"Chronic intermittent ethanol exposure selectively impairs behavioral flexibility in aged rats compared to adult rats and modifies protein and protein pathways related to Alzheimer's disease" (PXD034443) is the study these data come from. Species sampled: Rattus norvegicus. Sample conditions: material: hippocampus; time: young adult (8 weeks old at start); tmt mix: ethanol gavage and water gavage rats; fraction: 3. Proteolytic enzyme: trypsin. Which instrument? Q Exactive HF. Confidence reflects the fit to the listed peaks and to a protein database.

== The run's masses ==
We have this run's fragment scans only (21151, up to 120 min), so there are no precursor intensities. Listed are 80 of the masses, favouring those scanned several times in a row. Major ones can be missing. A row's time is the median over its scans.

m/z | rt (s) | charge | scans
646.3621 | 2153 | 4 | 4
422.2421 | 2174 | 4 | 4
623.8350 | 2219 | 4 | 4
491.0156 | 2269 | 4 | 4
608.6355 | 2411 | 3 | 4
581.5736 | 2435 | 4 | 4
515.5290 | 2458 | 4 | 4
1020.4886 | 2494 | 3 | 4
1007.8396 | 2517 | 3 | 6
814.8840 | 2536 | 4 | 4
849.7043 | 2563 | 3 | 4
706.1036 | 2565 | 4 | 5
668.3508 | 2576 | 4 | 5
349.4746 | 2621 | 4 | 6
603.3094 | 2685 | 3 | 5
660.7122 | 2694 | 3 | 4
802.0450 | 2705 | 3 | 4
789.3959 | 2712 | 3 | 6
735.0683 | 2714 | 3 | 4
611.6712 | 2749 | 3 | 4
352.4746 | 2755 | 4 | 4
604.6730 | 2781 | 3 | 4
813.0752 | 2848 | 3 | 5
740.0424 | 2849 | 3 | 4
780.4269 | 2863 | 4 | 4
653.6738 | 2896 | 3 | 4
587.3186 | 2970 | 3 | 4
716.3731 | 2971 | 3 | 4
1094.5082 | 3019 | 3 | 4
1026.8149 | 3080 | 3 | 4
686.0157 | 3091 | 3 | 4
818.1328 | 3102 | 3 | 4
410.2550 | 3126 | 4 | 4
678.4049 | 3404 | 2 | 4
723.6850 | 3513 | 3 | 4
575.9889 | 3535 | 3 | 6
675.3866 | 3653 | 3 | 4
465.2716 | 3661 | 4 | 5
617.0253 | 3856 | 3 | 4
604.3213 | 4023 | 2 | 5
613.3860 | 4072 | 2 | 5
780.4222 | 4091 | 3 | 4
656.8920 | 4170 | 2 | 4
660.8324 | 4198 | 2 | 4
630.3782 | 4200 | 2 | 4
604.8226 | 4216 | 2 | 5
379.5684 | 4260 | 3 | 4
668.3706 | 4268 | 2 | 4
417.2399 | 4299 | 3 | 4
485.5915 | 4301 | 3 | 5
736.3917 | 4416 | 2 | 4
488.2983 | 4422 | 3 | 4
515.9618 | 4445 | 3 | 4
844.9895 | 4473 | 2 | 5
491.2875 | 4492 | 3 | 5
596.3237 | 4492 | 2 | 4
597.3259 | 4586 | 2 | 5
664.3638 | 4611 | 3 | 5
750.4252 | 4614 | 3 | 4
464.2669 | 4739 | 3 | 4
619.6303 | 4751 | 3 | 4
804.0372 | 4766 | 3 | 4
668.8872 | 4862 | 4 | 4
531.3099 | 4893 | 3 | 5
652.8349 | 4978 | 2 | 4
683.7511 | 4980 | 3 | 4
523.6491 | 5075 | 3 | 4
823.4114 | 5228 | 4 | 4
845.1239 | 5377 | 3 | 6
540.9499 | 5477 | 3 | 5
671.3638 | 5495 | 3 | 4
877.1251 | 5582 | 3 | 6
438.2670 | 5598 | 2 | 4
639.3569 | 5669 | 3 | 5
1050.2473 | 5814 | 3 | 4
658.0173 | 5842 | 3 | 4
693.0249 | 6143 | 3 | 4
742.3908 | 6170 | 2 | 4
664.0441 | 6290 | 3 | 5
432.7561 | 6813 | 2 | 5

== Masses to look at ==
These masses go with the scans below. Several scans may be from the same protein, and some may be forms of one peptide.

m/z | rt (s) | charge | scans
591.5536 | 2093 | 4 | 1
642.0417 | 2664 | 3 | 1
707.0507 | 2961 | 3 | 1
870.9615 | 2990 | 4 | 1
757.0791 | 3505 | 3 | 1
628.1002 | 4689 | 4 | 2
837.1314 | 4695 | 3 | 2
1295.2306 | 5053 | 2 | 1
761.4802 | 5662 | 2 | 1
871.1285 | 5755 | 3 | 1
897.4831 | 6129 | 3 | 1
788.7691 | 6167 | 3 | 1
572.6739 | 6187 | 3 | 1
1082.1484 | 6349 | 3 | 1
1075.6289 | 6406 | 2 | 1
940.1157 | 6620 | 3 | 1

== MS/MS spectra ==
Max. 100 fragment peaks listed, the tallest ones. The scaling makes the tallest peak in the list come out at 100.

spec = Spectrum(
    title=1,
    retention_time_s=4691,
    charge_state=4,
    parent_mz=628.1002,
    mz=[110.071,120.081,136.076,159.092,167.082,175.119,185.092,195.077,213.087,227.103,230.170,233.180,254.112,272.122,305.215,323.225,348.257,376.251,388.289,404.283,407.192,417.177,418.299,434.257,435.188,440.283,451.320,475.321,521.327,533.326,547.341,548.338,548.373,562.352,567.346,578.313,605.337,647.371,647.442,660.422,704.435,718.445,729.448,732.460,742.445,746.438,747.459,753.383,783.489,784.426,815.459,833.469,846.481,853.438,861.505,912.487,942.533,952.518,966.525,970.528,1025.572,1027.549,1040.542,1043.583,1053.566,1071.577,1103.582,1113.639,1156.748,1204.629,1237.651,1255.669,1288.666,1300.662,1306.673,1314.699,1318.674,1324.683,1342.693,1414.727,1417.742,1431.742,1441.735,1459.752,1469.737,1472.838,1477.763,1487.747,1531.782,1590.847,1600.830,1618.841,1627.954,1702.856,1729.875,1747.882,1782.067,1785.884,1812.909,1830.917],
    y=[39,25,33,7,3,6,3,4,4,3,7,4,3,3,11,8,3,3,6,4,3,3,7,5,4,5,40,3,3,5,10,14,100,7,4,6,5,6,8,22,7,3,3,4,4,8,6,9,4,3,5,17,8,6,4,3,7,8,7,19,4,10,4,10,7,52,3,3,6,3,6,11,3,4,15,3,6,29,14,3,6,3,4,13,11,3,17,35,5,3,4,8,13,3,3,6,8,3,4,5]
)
ID: (tmtpro)-LDNVSHTPSSYIETLPK(tmtpro)
Chance of being right: 99%
Not ruled out: none found
Protein: Nucleosome assembly protein 1-like 4 (Nap1l4, Q5U2Z3)
Fragment assignments: 110.07 (imm(H)), 136.08 (imm(Y)), 167.08 (internal PS-H2O), 185.09 (internal PS), 254.11 (internal PSS-H2O), 272.12 (internal PSS), 305.22 (whole tag), 418.30 (b1), 435.19 (internal PSSY), 451.32 (y1), 533.33 (b2), 548.37 (y2), 647.37 (b3), 718.45 (a4), 746.44 (b4), 753.38 (b11(2+)), 815.46 (b5-H2O), 833.47 (b5), 942.53 (a6), 952.52 (b6-H2O), 970.53 (b6), 1043.58 (a7), 1053.57 (b7-H2O), 1071.58 (b7), 1237.65 (b9-H2O), 1255.67 (b9), 1314.70 (a10), 1324.68 (b10-H2O), 1342.69 (b10), 1487.75 (b11-H2O), 1590.85 (a12), 1600.83 (b12-H2O), 1618.84 (b12), 1729.88 (b13-H2O), 1747.88 (b13), 1830.92 (b14-H2O)

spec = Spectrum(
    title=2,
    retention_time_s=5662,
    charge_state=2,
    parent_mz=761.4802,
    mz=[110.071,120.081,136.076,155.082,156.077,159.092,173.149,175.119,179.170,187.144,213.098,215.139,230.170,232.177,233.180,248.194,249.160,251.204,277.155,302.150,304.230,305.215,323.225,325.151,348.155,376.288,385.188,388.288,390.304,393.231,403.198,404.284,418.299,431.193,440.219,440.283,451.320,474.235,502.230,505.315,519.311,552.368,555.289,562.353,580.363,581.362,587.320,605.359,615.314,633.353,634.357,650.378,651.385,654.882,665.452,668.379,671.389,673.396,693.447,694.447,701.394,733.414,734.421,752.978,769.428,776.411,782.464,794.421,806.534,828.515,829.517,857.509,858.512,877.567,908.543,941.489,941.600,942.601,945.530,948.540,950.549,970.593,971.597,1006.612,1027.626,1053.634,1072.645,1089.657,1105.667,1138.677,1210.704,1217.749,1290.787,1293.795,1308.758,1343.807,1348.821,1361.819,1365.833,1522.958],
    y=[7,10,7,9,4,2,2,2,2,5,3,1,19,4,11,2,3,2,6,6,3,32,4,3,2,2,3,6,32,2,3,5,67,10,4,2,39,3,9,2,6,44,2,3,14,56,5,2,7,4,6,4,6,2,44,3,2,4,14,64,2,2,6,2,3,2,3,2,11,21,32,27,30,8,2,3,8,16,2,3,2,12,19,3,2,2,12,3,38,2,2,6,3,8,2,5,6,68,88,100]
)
ID: (tmtpro)-IYLYLTK(tmtpro)
Chance of being right: 99%
Not ruled out: none found
Protein: Glycine--tRNA ligase (Gars1, Q5I0G4)
Fragment assignments: 136.08 (imm(Y)), 305.22 (whole tag), 390.30 (a1), 418.30 (b1), 440.22 (internal YLY), 451.32 (y1), 552.37 (y2), 581.36 (b2), 665.45 (y3), 694.45 (b3), 828.52 (y4), 829.52 (a4), 857.51 (b4), 941.60 (y5), 942.60 (a5), 970.59 (b5), 1053.63 (b6-H2O)

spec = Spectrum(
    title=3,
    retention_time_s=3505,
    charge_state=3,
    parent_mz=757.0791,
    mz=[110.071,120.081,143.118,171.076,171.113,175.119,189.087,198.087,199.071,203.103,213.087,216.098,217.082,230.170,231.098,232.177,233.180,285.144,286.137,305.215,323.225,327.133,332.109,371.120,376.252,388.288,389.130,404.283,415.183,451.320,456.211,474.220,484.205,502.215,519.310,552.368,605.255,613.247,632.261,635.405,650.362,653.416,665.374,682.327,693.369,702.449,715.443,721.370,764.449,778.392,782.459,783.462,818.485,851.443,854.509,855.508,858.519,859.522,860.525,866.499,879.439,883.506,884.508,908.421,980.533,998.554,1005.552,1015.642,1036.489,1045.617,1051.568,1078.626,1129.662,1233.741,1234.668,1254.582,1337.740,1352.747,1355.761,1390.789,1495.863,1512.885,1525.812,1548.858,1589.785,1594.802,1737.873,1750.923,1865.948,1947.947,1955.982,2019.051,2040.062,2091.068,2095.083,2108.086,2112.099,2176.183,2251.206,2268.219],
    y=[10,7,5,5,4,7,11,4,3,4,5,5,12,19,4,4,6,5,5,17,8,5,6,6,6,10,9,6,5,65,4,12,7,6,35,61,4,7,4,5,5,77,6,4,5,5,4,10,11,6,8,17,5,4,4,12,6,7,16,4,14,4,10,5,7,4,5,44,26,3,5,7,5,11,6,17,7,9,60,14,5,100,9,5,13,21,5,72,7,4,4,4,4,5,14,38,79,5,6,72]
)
ID: (tmtpro)-VDPQGK(tmtpro)PC(cam)ETVFQR
Chance of being right: 90%
Not ruled out: none found
Protein: RNA pseudouridine synthase domain containing 2 (Rpusd2, D4ACD4)
Fragment assignments: 120.08 (imm(F)), 175.12 (y1), 305.22 (whole tag), 404.28 (b1), 519.31 (b2), 650.36 (y5), 1036.49 (y8), 1233.74 (b6), 1525.81 (y10), 1750.92 (y12), 1865.95 (y13)

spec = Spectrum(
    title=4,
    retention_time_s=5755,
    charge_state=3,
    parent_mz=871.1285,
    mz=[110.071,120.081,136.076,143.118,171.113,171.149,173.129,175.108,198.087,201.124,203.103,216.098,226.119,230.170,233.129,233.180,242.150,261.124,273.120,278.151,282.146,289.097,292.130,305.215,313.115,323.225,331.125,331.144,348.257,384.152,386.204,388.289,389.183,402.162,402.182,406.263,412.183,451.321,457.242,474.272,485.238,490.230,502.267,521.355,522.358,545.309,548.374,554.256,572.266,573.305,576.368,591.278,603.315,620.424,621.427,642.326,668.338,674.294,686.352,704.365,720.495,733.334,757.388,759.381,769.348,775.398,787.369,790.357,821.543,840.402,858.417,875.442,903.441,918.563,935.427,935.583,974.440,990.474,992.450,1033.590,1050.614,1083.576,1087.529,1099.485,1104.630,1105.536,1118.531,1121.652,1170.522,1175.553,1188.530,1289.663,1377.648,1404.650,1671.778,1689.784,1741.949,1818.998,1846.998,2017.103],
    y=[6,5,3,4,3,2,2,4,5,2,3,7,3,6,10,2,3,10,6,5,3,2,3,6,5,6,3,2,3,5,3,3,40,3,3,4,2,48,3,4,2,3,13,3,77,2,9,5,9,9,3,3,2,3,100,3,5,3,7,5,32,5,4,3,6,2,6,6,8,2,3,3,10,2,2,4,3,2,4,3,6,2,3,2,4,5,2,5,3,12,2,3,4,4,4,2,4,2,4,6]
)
ID: TTPYQIAC(cam)GISQGLADNTVVAK(tmtpro)
Chance of being right: 99%
Not ruled out: none found
Protein: Threonine--tRNA ligase 1, cytoplasmic (Tars1, Q5XHY5)
Fragment assignments: 136.08 (imm(Y)), 143.12 (internal GI-CO), 171.11 (internal GI), 173.13 (internal IS-CO), 175.11 (a2), 198.09 (internal SQ-H2O), 201.12 (internal IS), 203.10 (b2), 216.10 (internal SQ), 233.13 (internal PY-CO), 242.15 (internal QI), 261.12 (internal PY), 273.12 (internal SQG), 282.15 (b3-H2O), 289.10 (internal AC(cam)G), 292.13 (internal YQ), 305.22 (whole tag), 313.12 (internal DNT-H2O), 331.13 (internal DNT), 331.14 (internal C(cam)GI), 386.20 (internal GISQ), 389.18 (internal PYQ), 402.16 (internal ADNT), 402.18 (internal IAC(cam)G), 451.32 (y1), 490.23 (internal TPYQ), 502.27 (internal PYQI), 522.36 (y2), 573.31 (internal PYQIA), 591.28 (b5), 621.43 (y3), 686.35 (b6-H2O), 704.37 (b6), 720.50 (y4), 733.33 (internal PYQIAC(cam)), 757.39 (b7-H2O), 775.40 (b7), 821.54 (y5), 918.56 (y6-NH3), 935.43 (b8), 935.58 (y6), 974.44 (b9-H2O), 992.45 (b9), 1033.59 (y7-NH3), 1050.61 (y7), 1087.53 (b10-H2O), 1104.63 (y8-NH3), 1105.54 (b10), 1121.65 (y8), 1175.55 (b11-NH3), 1377.65 (b13)

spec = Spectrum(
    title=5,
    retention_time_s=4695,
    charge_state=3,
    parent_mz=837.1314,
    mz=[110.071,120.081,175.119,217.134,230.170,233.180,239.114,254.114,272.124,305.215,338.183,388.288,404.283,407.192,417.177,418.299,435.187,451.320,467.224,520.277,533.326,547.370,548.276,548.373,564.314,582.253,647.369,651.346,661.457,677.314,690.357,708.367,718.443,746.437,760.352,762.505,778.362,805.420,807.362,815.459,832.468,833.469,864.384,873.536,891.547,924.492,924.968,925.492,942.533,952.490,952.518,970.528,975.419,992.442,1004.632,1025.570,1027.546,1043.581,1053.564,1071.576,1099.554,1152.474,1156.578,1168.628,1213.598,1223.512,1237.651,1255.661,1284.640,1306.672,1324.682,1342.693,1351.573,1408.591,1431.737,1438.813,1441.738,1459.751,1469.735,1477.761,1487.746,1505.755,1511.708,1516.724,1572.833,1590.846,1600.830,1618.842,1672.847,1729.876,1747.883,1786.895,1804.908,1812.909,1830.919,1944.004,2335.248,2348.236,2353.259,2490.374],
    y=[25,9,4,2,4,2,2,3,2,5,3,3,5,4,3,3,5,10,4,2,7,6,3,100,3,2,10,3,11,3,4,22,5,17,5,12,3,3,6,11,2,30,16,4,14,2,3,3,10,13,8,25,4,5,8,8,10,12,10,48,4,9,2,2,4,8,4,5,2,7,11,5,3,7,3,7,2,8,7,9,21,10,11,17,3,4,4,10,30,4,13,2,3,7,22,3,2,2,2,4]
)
Same neutral mass as scan 1, in a different charge state and at about the same time. Shared peaks include that scan's b6, b7, b9, b10, b12, b13, y1 and y2.
ID: (tmtpro)-LDNVSHTPSSYIETLPK(tmtpro)
Chance of being right: 99%
Not ruled out: none found
Protein: Nucleosome assembly protein 1-like 4 (Nap1l4, Q5U2Z3)
Fragment assignments: 110.07 (imm(H)), 239.11 (internal HT), 254.11 (internal PSS-H2O), 272.12 (internal PSS), 305.22 (whole tag), 418.30 (b1), 435.19 (internal PSSY), 451.32 (y1), 533.33 (b2), 548.28 (internal PSSYI), 548.37 (y2), 647.37 (b3), 661.46 (y3), 677.31 (internal PSSYIE), 718.44 (a4), 746.44 (b4), 762.51 (y4), 815.46 (b5-H2O), 833.47 (b5), 873.54 (y5-H2O), 891.55 (y5), 924.97 (b14(2+)), 942.53 (a6), 952.52 (b6-H2O), 970.53 (b6), 1004.63 (y6), 1043.58 (a7), 1053.56 (b7-H2O), 1071.58 (b7), 1168.63 (b8), 1237.65 (b9-H2O), 1255.66 (b9), 1324.68 (b10-H2O), 1342.69 (b10), 1438.81 (y10), 1477.76 (a11), 1487.75 (b11-H2O), 1505.76 (b11), 1590.85 (a12), 1600.83 (b12-H2O), 1618.84 (b12), 1729.88 (b13-H2O), 1747.88 (b13), 1830.92 (b14-H2O), 1944.00 (b15-H2O)

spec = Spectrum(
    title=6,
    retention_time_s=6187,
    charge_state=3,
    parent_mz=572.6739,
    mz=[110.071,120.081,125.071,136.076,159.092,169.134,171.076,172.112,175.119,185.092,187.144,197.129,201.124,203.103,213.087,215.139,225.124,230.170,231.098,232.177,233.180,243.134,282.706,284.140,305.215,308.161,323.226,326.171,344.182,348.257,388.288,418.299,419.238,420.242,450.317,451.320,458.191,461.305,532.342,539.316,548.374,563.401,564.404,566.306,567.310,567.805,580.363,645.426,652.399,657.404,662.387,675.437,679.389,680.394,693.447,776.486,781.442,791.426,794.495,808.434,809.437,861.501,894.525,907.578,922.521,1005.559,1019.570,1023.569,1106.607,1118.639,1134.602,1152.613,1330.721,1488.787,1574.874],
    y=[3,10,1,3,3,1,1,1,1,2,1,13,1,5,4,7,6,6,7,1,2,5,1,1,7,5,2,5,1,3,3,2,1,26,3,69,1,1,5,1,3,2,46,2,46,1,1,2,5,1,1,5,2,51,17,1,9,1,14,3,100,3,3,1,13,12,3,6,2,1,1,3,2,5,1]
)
ID: (tmtpro)-N(deam)FLELTELK(tmtpro)
Chance of being right: 99%
Not ruled out: none found
Protein: V-type proton ATPase 116 kDa subunit a 1 (Atp6v0a1, P25286)
Fragment assignments: 120.08 (imm(F)), 187.14 (internal LT-CO), 197.13 (internal LT-H2O), 203.10 (internal TE-CO), 213.09 (internal TE-H2O), 215.14 (internal LT), 225.12 (internal LE-H2O), 231.10 (internal TE), 243.13 (internal LE), 282.71 (y2(2+)), 305.22 (whole tag), 326.17 (internal ELT-H2O), 344.18 (internal ELT), 420.24 (b1), 451.32 (y1), 539.32 (a2), 564.40 (y2), 567.31 (b2), 652.40 (a3), 662.39 (b3-H2O), 675.44 (y3-H2O), 680.39 (b3), 693.45 (y3), 776.49 (y4-H2O), 781.44 (a4), 791.43 (b4-H2O), 794.50 (y4), 809.44 (b4), 894.53 (a5), 907.58 (y5), 922.52 (b5), 1005.56 (b6-H2O), 1023.57 (b6), 1134.60 (b7-H2O), 1152.61 (b7)

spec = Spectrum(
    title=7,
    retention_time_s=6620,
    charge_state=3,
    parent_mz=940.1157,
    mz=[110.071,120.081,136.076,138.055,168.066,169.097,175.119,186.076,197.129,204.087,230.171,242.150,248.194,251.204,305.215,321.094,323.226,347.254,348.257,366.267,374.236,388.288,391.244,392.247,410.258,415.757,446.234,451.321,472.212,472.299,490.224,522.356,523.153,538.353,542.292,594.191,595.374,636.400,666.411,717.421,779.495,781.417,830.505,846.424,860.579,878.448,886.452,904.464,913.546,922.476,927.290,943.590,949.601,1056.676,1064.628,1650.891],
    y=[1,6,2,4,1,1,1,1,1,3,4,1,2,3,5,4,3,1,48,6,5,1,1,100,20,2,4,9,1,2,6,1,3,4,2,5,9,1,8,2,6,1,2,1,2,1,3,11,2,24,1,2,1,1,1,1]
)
ID: (ac)-M(ox)MSDASDMLAAALEQMDGIIAGSK(tmtpro)
Chance of being right: 55%
Not ruled out: (ac)-MM(ox)SDASDMLAAALEQMDGIIAGSK(tmtpro), probability 35%
Protein: PPFIA binding protein 1 (Ppfibp1, A0A8I6ATF2)
Fragment assignments, assuming the first: 305.22 (whole tag), 321.09 (b2), 451.32 (y1), 523.15 (b4), 538.35 (y2), 594.19 (b5), 595.37 (y3), 666.41 (y4), 779.50 (y5), 927.29 (b8), 949.60 (y7), 1064.63 (y8)

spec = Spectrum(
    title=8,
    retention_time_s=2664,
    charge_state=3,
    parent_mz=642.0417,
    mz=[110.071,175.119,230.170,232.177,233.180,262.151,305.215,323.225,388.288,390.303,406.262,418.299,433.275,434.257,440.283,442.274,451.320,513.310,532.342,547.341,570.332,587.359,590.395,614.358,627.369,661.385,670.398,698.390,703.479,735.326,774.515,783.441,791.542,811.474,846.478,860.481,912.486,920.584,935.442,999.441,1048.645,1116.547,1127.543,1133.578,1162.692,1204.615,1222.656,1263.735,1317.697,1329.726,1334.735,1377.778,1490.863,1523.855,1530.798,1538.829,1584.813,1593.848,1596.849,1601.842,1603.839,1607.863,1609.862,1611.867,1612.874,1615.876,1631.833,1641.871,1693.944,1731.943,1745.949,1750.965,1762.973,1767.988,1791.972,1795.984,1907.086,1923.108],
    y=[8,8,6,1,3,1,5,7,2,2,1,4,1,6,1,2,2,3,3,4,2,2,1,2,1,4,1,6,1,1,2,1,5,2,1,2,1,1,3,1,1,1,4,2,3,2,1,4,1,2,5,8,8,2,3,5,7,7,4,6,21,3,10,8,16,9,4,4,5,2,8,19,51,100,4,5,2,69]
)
ID: (tmtpro)-EINTNQEALK(tmtpro)R
Chance of being right: 90%
Not ruled out: none found
Protein: V-type proton ATPase 116 kDa subunit a 1 (Atp6v0a1, P25286)
Fragment assignments: 175.12 (y1), 305.22 (whole tag), 406.26 (a1), 434.26 (b1), 547.34 (b2), 590.40 (y2-NH3), 661.39 (b3), 703.48 (y3-NH3), 774.52 (y4-NH3), 791.54 (y4), 920.58 (y5), 1048.65 (y6), 1116.55 (b7-NH3), 1133.58 (b7), 1162.69 (y7), 1204.62 (b8), 1263.74 (y8), 1317.70 (b9), 1377.78 (y9), 1490.86 (y10)

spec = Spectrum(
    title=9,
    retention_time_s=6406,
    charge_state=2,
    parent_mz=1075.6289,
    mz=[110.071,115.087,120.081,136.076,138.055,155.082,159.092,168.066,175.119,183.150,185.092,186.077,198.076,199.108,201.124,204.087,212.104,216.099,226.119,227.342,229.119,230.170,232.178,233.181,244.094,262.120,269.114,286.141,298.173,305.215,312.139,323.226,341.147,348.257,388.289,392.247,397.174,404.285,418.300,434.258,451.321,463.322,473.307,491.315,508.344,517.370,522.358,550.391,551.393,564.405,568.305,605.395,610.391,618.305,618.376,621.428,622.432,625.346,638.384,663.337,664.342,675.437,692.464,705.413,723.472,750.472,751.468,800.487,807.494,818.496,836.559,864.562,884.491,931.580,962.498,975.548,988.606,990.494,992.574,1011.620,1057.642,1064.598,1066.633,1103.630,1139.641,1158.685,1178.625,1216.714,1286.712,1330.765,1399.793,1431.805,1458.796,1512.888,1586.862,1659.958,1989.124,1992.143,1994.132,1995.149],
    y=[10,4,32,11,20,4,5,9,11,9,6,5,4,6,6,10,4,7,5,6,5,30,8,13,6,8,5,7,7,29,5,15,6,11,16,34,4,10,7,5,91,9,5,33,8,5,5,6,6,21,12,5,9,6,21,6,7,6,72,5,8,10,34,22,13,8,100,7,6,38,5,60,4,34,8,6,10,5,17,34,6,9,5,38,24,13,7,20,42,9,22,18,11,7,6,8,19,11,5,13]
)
ID: (tmtpro)-SVFIIFFQGDQLK(tmtpro)
Chance of being right: 99%
Not ruled out: none found
Protein: V-type proton ATPase 116 kDa subunit a 1 (Atp6v0a1, P25286)
Fragment assignments: 120.08 (imm(F)), 216.10 (internal DQ-CO), 244.09 (internal DQ), 305.22 (whole tag), 392.25 (b1), 451.32 (y1), 463.32 (a2), 473.31 (b2-H2O), 491.32 (b2), 564.41 (y2), 610.39 (a3), 638.38 (b3), 675.44 (y3-NH3), 692.46 (y3), 723.47 (a4), 751.47 (b4), 807.49 (y4), 975.55 (y6-NH3), 992.57 (y6), 1011.62 (b6), 1066.63 (parent-H2O(2+)), 1139.64 (y7), 1158.69 (b7), 1286.71 (y8), 1399.79 (y9), 1458.80 (b10), 1512.89 (y10), 1586.86 (b11), 1659.96 (y11)

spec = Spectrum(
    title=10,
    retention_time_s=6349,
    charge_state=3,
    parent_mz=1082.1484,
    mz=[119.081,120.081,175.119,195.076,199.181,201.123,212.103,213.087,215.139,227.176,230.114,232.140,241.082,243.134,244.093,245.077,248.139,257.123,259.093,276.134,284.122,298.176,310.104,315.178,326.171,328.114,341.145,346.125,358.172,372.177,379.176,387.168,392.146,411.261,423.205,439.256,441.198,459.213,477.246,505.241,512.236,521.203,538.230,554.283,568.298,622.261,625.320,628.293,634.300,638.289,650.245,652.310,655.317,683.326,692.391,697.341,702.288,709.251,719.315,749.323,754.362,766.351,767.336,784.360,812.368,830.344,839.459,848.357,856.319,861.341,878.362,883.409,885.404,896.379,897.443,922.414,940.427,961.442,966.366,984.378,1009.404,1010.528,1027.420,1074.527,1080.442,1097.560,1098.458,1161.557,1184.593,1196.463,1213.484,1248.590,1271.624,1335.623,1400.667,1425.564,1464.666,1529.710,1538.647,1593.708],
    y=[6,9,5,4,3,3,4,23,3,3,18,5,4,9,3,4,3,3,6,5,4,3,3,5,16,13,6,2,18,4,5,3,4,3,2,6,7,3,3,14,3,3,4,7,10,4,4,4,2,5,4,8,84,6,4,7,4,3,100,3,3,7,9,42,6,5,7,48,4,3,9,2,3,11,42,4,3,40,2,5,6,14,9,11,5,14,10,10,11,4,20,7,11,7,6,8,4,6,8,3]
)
ID: TQQFFDEMADPDLLEESSSLLEPNEM(ox)GR
Chance of being right: 99%
Not ruled out: none found
Protein: V-type proton ATPase 116 kDa subunit a 1 (Atp6v0a1, P25286)
Fragment assignments: 120.08 (imm(F)), 175.12 (y1), 199.18 (internal LL-CO), 201.12 (internal SL), 212.10 (b2-H2O), 213.09 (b2-NH3), 215.14 (internal LE-CO), 227.18 (internal LL), 230.11 (b2), 232.14 (y2), 241.08 (internal EE-H2O), 243.13 (internal LE), 244.09 (internal NE), 245.08 (internal DE), 248.14 (internal QF-CO), 257.12 (internal QQ), 259.09 (internal EE), 276.13 (internal QF), 284.12 (internal ADP), 315.18 (y3-CH4SO), 326.17 (internal PDL), 328.11 (internal DPD), 341.15 (b3-NH3), 346.13 (internal EES), 358.17 (b3), 372.18 (internal LEE), 379.18 (y3), 392.15 (internal FDE), 423.21 (internal QFF), 439.26 (internal PDLL), 441.20 (internal DPDL), 459.21 (internal LEES), 477.25 (a4), 505.24 (b4), 538.23 (internal QFFD), 568.30 (internal PDLLE), 622.26 (y5), 634.30 (b5-H2O), 652.31 (b5), 655.32 (y6-CH4SO), 697.34 (internal PDLLEE), 702.29 (y6-NH3), 719.32 (y6), 749.32 (b6-H2O), 767.34 (b6), 784.36 (y7-CH4SO), 830.34 (y7-H2O), 848.36 (y7), 878.36 (b7-H2O), 896.38 (b7), 897.44 (y8-CH4SO), 961.44 (y8), 1009.40 (b8-H2O), 1010.53 (y9-CH4SO), 1027.42 (b8), 1074.53 (y9), 1080.44 (b9-H2O), 1097.56 (y10-CH4SO), 1098.46 (b9), 1161.56 (y10), 1184.59 (y11-CH4SO), 1196.46 (b10-NH3), 1213.48 (b10), 1248.59 (y11), 1271.62 (y12-CH4SO), 1335.62 (y12), 1400.67 (y13-CH4SO), 1425.56 (b12), 1464.67 (y13), 1529.71 (y14-CH4SO), 1538.65 (b13), 1593.71 (y14)

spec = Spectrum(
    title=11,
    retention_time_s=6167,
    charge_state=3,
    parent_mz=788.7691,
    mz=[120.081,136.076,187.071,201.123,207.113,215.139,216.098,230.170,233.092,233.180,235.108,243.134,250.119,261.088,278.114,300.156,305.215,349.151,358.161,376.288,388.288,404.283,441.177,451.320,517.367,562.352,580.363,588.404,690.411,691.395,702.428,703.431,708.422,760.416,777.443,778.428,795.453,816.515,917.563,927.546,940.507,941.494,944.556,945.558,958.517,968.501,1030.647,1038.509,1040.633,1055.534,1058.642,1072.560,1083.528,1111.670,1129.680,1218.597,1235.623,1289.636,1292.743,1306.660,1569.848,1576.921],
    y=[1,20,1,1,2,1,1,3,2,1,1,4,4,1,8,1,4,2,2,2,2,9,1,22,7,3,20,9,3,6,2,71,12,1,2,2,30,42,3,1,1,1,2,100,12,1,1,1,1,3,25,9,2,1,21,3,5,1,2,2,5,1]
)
ID: (tmtpro)-VLADIELAYNYSQEK(tmtpro)
Chance of being right: 99%
Not ruled out: none found
Protein: NACHT and WD repeat domain containing 2 (Nwd2, A0A0G2JZT1)
Fragment assignments: 136.08 (imm(Y)), 187.07 (internal AD), 207.11 (internal AY-CO), 215.14 (internal IE-CO), 216.10 (internal SQ), 235.11 (internal AY), 243.13 (internal IE), 250.12 (internal YN-CO), 278.11 (internal YN), 300.16 (internal LAD), 305.22 (whole tag), 349.15 (internal AYN), 358.16 (internal DIE), 376.29 (a1), 404.28 (b1), 441.18 (internal YNY), 451.32 (y1), 517.37 (b2), 562.35 (y2-H2O), 580.36 (y2), 588.40 (b3), 690.41 (y3-H2O), 691.40 (y3-NH3), 703.43 (b4), 708.42 (y3), 777.44 (y4-H2O), 778.43 (y4-NH3), 795.45 (y4), 816.52 (b5), 917.56 (a6), 927.55 (b6-H2O), 940.51 (y5-H2O), 941.49 (y5-NH3), 945.56 (b6), 958.52 (y5), 1030.65 (a7), 1040.63 (b7-H2O), 1055.53 (y6-NH3), 1058.64 (b7), 1072.56 (y6), 1111.67 (b8-H2O), 1129.68 (b8), 1218.60 (y7-NH3), 1235.62 (y7), 1289.64 (y8-NH3), 1292.74 (b9), 1306.66 (y8), 1569.85 (b11)

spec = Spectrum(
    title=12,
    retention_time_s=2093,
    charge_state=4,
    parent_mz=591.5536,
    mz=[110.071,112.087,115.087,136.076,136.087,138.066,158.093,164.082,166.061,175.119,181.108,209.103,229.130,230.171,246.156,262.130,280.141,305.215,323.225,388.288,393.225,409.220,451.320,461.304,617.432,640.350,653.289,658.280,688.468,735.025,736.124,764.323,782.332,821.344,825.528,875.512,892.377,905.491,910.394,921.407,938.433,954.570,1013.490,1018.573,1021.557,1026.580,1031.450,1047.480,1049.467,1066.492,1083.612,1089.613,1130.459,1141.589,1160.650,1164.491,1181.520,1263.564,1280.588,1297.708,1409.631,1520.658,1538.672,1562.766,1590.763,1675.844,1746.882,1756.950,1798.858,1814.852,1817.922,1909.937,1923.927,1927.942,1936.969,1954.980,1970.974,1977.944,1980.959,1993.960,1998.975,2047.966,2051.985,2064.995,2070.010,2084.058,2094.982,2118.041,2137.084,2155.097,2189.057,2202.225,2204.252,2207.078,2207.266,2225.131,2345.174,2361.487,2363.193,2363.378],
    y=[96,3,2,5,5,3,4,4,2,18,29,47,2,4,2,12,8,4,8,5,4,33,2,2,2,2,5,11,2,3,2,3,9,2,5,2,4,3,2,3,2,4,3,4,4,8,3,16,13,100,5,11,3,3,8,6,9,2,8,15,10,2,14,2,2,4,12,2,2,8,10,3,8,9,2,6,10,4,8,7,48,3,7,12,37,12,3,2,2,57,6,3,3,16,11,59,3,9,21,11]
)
ID: HAALK(tmtpro)EEVDQREEDYAR
Chance of being right: 99%
Not ruled out: none found
Protein: Spectrin, beta, non-erythrocytic 4 (Sptbn4, A0A0G2K677)
Fragment assignments: 110.07 (imm(H)), 112.09 (imm(R-NH3)), 136.08 (imm(Y)), 158.09 (y1-NH3), 175.12 (y1), 181.11 (a2), 209.10 (b2), 229.13 (y2-NH3), 246.16 (y2), 262.13 (b3-H2O), 280.14 (b3), 305.22 (whole tag), 393.23 (b4), 409.22 (y3), 617.43 (internal ALK(tmtpro)), 640.35 (b9-H2O(2+)), 653.29 (y5), 688.47 (internal AALK(tmtpro)), 764.32 (y6-H2O), 782.33 (y6), 825.53 (b5), 921.41 (y7-NH3), 938.43 (y7), 954.57 (b6), 1049.47 (y8-NH3), 1066.49 (y8), 1083.61 (b7), 1164.49 (y9-NH3), 1181.52 (y9), 1263.56 (y10-NH3), 1280.59 (y10), 1297.71 (b9), 1409.63 (y11), 1520.66 (y12-H2O), 1538.67 (y12), 1936.97 (b14-H2O), 1954.98 (b14), 1970.97 (y13), 2084.06 (y14), 2118.04 (b15), 2137.08 (y15-H2O), 2155.10 (y15), 2363.19 (parent)

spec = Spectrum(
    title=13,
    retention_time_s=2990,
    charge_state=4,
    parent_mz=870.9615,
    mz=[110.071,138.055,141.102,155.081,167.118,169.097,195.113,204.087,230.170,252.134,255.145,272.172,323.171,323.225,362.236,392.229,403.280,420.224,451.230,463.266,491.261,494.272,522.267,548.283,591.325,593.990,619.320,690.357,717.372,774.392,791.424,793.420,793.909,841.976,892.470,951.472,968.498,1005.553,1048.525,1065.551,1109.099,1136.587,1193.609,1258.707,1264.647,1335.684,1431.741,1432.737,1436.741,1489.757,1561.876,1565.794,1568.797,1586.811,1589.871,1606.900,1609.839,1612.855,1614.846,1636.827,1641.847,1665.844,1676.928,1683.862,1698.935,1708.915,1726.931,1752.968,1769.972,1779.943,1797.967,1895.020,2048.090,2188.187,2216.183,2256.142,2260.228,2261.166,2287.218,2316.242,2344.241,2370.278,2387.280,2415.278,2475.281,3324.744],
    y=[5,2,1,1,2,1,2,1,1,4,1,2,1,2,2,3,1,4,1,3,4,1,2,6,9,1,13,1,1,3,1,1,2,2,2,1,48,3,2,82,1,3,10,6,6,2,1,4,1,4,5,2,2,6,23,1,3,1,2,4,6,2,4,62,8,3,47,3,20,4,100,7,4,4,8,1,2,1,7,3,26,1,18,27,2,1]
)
ID: (tmtpro)-GPSSSATLPRPPHHAPPGPAAGAPPPGC(cam)ATLPR
Chance of being right: 99%
Not ruled out: none found
Protein: Proline-rich transmembrane protein 1 (Prrt1, Q6MG82)
Fragment assignments: 110.07 (imm(H)), 141.10 (internal AP-CO), 155.08 (internal PG), 167.12 (internal PP-CO), 169.10 (internal AP), 195.11 (internal PP), 252.13 (internal PPG), 255.15 (y2-NH3), 272.17 (y2), 323.17 (internal APPG), 362.24 (b1), 420.22 (internal PPGPA), 451.23 (internal PGPAAG), 491.26 (internal PPGPAA), 717.37 (y6), 774.39 (y7), 791.42 (b6), 793.91 (y17(2+)), 892.47 (b7), 951.47 (y9-NH3), 968.50 (y9), 1005.55 (b8), 1048.53 (y10-NH3), 1065.55 (y10), 1109.10 (b20(2+)), 1136.59 (y11), 1193.61 (y12), 1258.71 (b10), 1264.65 (y13), 1335.68 (y14), 1432.74 (y15), 1489.76 (y16), 1561.88 (a13), 1568.80 (y17-H2O), 1586.81 (y17), 1589.87 (b13), 1665.84 (y18-H2O), 1683.86 (y18), 1698.94 (a14), 1708.92 (b14-H2O), 1726.93 (b14), 1769.97 (a15), 1779.94 (b15-H2O), 1797.97 (b15), 1895.02 (b16)

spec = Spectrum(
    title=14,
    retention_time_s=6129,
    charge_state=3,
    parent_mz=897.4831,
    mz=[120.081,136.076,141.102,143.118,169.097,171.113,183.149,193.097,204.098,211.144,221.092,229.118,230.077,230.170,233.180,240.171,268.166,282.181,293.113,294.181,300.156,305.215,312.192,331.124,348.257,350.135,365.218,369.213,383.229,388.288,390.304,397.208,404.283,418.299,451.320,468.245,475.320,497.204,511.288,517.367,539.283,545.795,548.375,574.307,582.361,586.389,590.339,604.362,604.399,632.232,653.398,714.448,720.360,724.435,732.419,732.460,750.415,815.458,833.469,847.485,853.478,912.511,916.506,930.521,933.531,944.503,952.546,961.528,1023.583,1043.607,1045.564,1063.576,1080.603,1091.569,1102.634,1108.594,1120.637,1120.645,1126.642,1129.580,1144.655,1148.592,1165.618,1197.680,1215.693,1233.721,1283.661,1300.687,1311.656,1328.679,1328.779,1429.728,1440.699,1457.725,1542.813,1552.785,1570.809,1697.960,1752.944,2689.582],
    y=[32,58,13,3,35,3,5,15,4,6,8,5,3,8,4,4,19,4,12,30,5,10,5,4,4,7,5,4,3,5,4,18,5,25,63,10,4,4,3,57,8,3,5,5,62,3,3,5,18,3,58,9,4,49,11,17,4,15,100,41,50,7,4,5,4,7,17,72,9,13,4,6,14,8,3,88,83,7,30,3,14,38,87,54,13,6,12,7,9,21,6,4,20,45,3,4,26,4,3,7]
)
ID: (tmtpro)-LVSQDNFGYELPAVEAAMK(tmtpro)
Chance of being right: 99%
Not ruled out: none found
Protein: Spectrin, beta, non-erythrocytic 4 (Sptbn4, A0A0G2K677)
Fragment assignments: 120.08 (imm(F)), 136.08 (imm(Y)), 141.10 (internal PA-CO), 143.12 (internal AV-CO), 169.10 (internal PA), 171.11 (internal AV), 183.15 (internal LP-CO), 193.10 (internal GY-CO), 211.14 (internal LP), 221.09 (internal GY), 229.12 (internal VE), 230.08 (internal DN), 268.17 (internal PAV), 282.18 (internal LPA), 293.11 (internal YE), 300.16 (internal AVE), 305.22 (whole tag), 331.12 (internal SQD), 350.14 (internal GYE), 390.30 (a1), 397.21 (internal PAVE), 418.30 (b1), 451.32 (y1), 468.25 (internal PAVEA), 497.20 (internal FGYE), 517.37 (b2), 539.28 (internal PAVEAA), 582.36 (y2), 586.39 (b3-H2O), 604.40 (b3), 653.40 (y3), 714.45 (b4-H2O), 724.44 (y4), 732.46 (b4), 847.49 (b5), 853.48 (y5), 933.53 (a6), 944.50 (b6-NH3), 952.55 (y6), 961.53 (b6), 1023.58 (y7), 1080.60 (a7), 1091.57 (b7-NH3), 1102.63 (y8-H2O), 1108.59 (b7), 1120.64 (y8), 1148.59 (b8-NH3), 1165.62 (b8), 1233.72 (y9), 1300.69 (a9), 1311.66 (b9-NH3), 1328.68 (b9), 1429.73 (a10), 1440.70 (b10-NH3), 1457.73 (b10), 1542.81 (a11), 1552.79 (b11-H2O), 1570.81 (b11)

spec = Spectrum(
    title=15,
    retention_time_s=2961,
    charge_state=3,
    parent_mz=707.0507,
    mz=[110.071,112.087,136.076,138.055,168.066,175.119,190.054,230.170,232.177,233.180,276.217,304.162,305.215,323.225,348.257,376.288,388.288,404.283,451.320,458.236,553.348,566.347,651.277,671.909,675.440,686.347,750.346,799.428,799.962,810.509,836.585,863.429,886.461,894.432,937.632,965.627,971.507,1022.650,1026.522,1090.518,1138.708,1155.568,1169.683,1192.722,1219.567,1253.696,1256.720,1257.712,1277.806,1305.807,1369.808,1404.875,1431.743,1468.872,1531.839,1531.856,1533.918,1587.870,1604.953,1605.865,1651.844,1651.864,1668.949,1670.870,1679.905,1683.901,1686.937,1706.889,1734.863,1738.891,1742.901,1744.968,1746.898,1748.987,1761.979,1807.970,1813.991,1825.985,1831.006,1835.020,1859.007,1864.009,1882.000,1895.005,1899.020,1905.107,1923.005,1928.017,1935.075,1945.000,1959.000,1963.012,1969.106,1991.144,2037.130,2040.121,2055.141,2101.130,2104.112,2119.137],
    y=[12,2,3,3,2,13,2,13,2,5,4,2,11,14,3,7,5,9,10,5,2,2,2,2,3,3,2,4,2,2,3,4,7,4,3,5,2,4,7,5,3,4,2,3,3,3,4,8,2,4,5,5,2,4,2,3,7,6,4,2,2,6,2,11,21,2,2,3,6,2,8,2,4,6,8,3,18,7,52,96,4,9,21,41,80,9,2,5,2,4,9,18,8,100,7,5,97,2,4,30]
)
ID: (tmtpro)-VK(tmtpro)EGM(ox)SIVEAM(ox)ER
Chance of being right: 90%
Not ruled out: none found
Protein: Peptidyl-prolyl cis-trans isomerase A (Ppia, P10111)
Fragment assignments: 112.09 (imm(R-NH3)), 175.12 (y1), 304.16 (y2), 305.22 (whole tag), 376.29 (a1), 404.28 (b1), 458.24 (y4-CH4SO), 651.28 (y5), 686.35 (y6-CH4SO), 750.35 (y6), 799.43 (y7-CH4SO), 836.59 (b2), 863.43 (y7), 886.46 (y8-CH4SO), 937.63 (a3), 965.63 (b3), 1022.65 (b4), 1090.52 (y10-CH4SO), 1169.68 (b5), 1192.72 (b6-CH4SO), 1219.57 (y11-CH4SO), 1256.72 (b6), 1305.81 (b7-CH4SO), 1369.81 (b7), 1404.88 (b8-CH4SO), 1468.87 (b8), 1533.92 (b9-CH4SO), 1604.95 (b10-CH4SO), 1651.86 (y12-CH4SO), 1668.95 (b10), 1928.02 (b12-NH3), 2119.14 (parent)

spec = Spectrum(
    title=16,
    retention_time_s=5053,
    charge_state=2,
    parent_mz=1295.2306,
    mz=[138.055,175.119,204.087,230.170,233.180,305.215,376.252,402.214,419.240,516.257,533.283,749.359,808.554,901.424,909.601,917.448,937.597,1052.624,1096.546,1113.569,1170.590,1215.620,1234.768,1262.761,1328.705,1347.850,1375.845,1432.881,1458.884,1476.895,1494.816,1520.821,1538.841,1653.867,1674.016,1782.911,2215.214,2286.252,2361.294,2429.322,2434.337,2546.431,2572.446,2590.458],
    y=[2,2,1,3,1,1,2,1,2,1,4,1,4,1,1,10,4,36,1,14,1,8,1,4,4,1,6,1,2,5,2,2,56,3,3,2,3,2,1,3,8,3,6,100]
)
ID: (tmtpro)-AK(tmtpro)EDPLLTPVPASENPFR
Chance of being right: 99%
Not ruled out: none found
Protein: Guanine nucleotide-binding protein subunit gamma (A0A9X9ZA26)
Fragment assignments: 175.12 (y1), 305.22 (whole tag), 376.25 (b1), 402.21 (y3-NH3), 419.24 (y3), 516.26 (y4-NH3), 533.28 (y4), 749.36 (y6), 808.55 (b2), 909.60 (a3), 917.45 (y8), 937.60 (b3), 1052.62 (b4), 1096.55 (y10-NH3), 1113.57 (y10), 1234.77 (a6), 1262.76 (b6), 1347.85 (a7), 1375.85 (b7), 1458.88 (b8-H2O), 1476.90 (b8), 1520.82 (y14-NH3)

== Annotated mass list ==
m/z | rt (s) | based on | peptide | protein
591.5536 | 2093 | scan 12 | HAALK(tmtpro)EEVDQREEDYAR | Sptbn4
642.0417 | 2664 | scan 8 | (tmtpro)-EINTNQEALK(tmtpro)R | Atp6v0a1
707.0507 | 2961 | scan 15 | (tmtpro)-VK(tmtpro)EGM(ox)SIVEAM(ox)ER | Ppia
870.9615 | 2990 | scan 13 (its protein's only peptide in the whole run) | (tmtpro)-GPSSSATLPRPPHHAPPGPAAGAPPPGC(cam)ATLPR | Prrt1 (rests on one peptide)
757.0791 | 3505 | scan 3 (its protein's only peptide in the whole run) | (tmtpro)-VDPQGK(tmtpro)PC(cam)ETVFQR | Rpusd2 (rests on one peptide)
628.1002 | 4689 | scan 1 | (tmtpro)-LDNVSHTPSSYIETLPK(tmtpro) | Nap1l4
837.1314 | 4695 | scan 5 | (tmtpro)-LDNVSHTPSSYIETLPK(tmtpro) | Nap1l4
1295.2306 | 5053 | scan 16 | (tmtpro)-AK(tmtpro)EDPLLTPVPASENPFR | Guanine nucleotide-binding protein subunit gamma (A0A9X9ZA26)
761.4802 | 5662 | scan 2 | (tmtpro)-IYLYLTK(tmtpro) | Gars1
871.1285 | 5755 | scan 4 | TTPYQIAC(cam)GISQGLADNTVVAK(tmtpro) | Tars1
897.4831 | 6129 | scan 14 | (tmtpro)-LVSQDNFGYELPAVEAAMK(tmtpro) | Sptbn4
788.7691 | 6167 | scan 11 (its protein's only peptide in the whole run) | (tmtpro)-VLADIELAYNYSQEK(tmtpro) | Nwd2 (rests on one peptide)
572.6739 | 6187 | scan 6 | (tmtpro)-N(deam)FLELTELK(tmtpro) | Atp6v0a1
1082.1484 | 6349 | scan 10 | TQQFFDEMADPDLLEESSSLLEPNEM(ox)GR | Atp6v0a1
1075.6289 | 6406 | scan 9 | (tmtpro)-SVFIIFFQGDQLK(tmtpro) | Atp6v0a1
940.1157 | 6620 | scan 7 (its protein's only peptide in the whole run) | (ac)-M(ox)MSDASDMLAAALEQMDGIIAGSK(tmtpro) (site uncertain) | Ppfibp1 (rests on one peptide)

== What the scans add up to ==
- Scans 6, 8, 9 and 10: 4 peptides of V-type proton ATPase 116 kDa subunit a 1 (Atp6v0a1, P25286). These scans cover residues 110-129, 135-162 and 218-230 of its 838 residues.
- Scans 12 and 14: 2 peptides of Spectrin, beta, non-erythrocytic 4 (Sptbn4, A0A0G2K677). These scans cover residues 500-518 and 1176-1192 of its 2609 residues.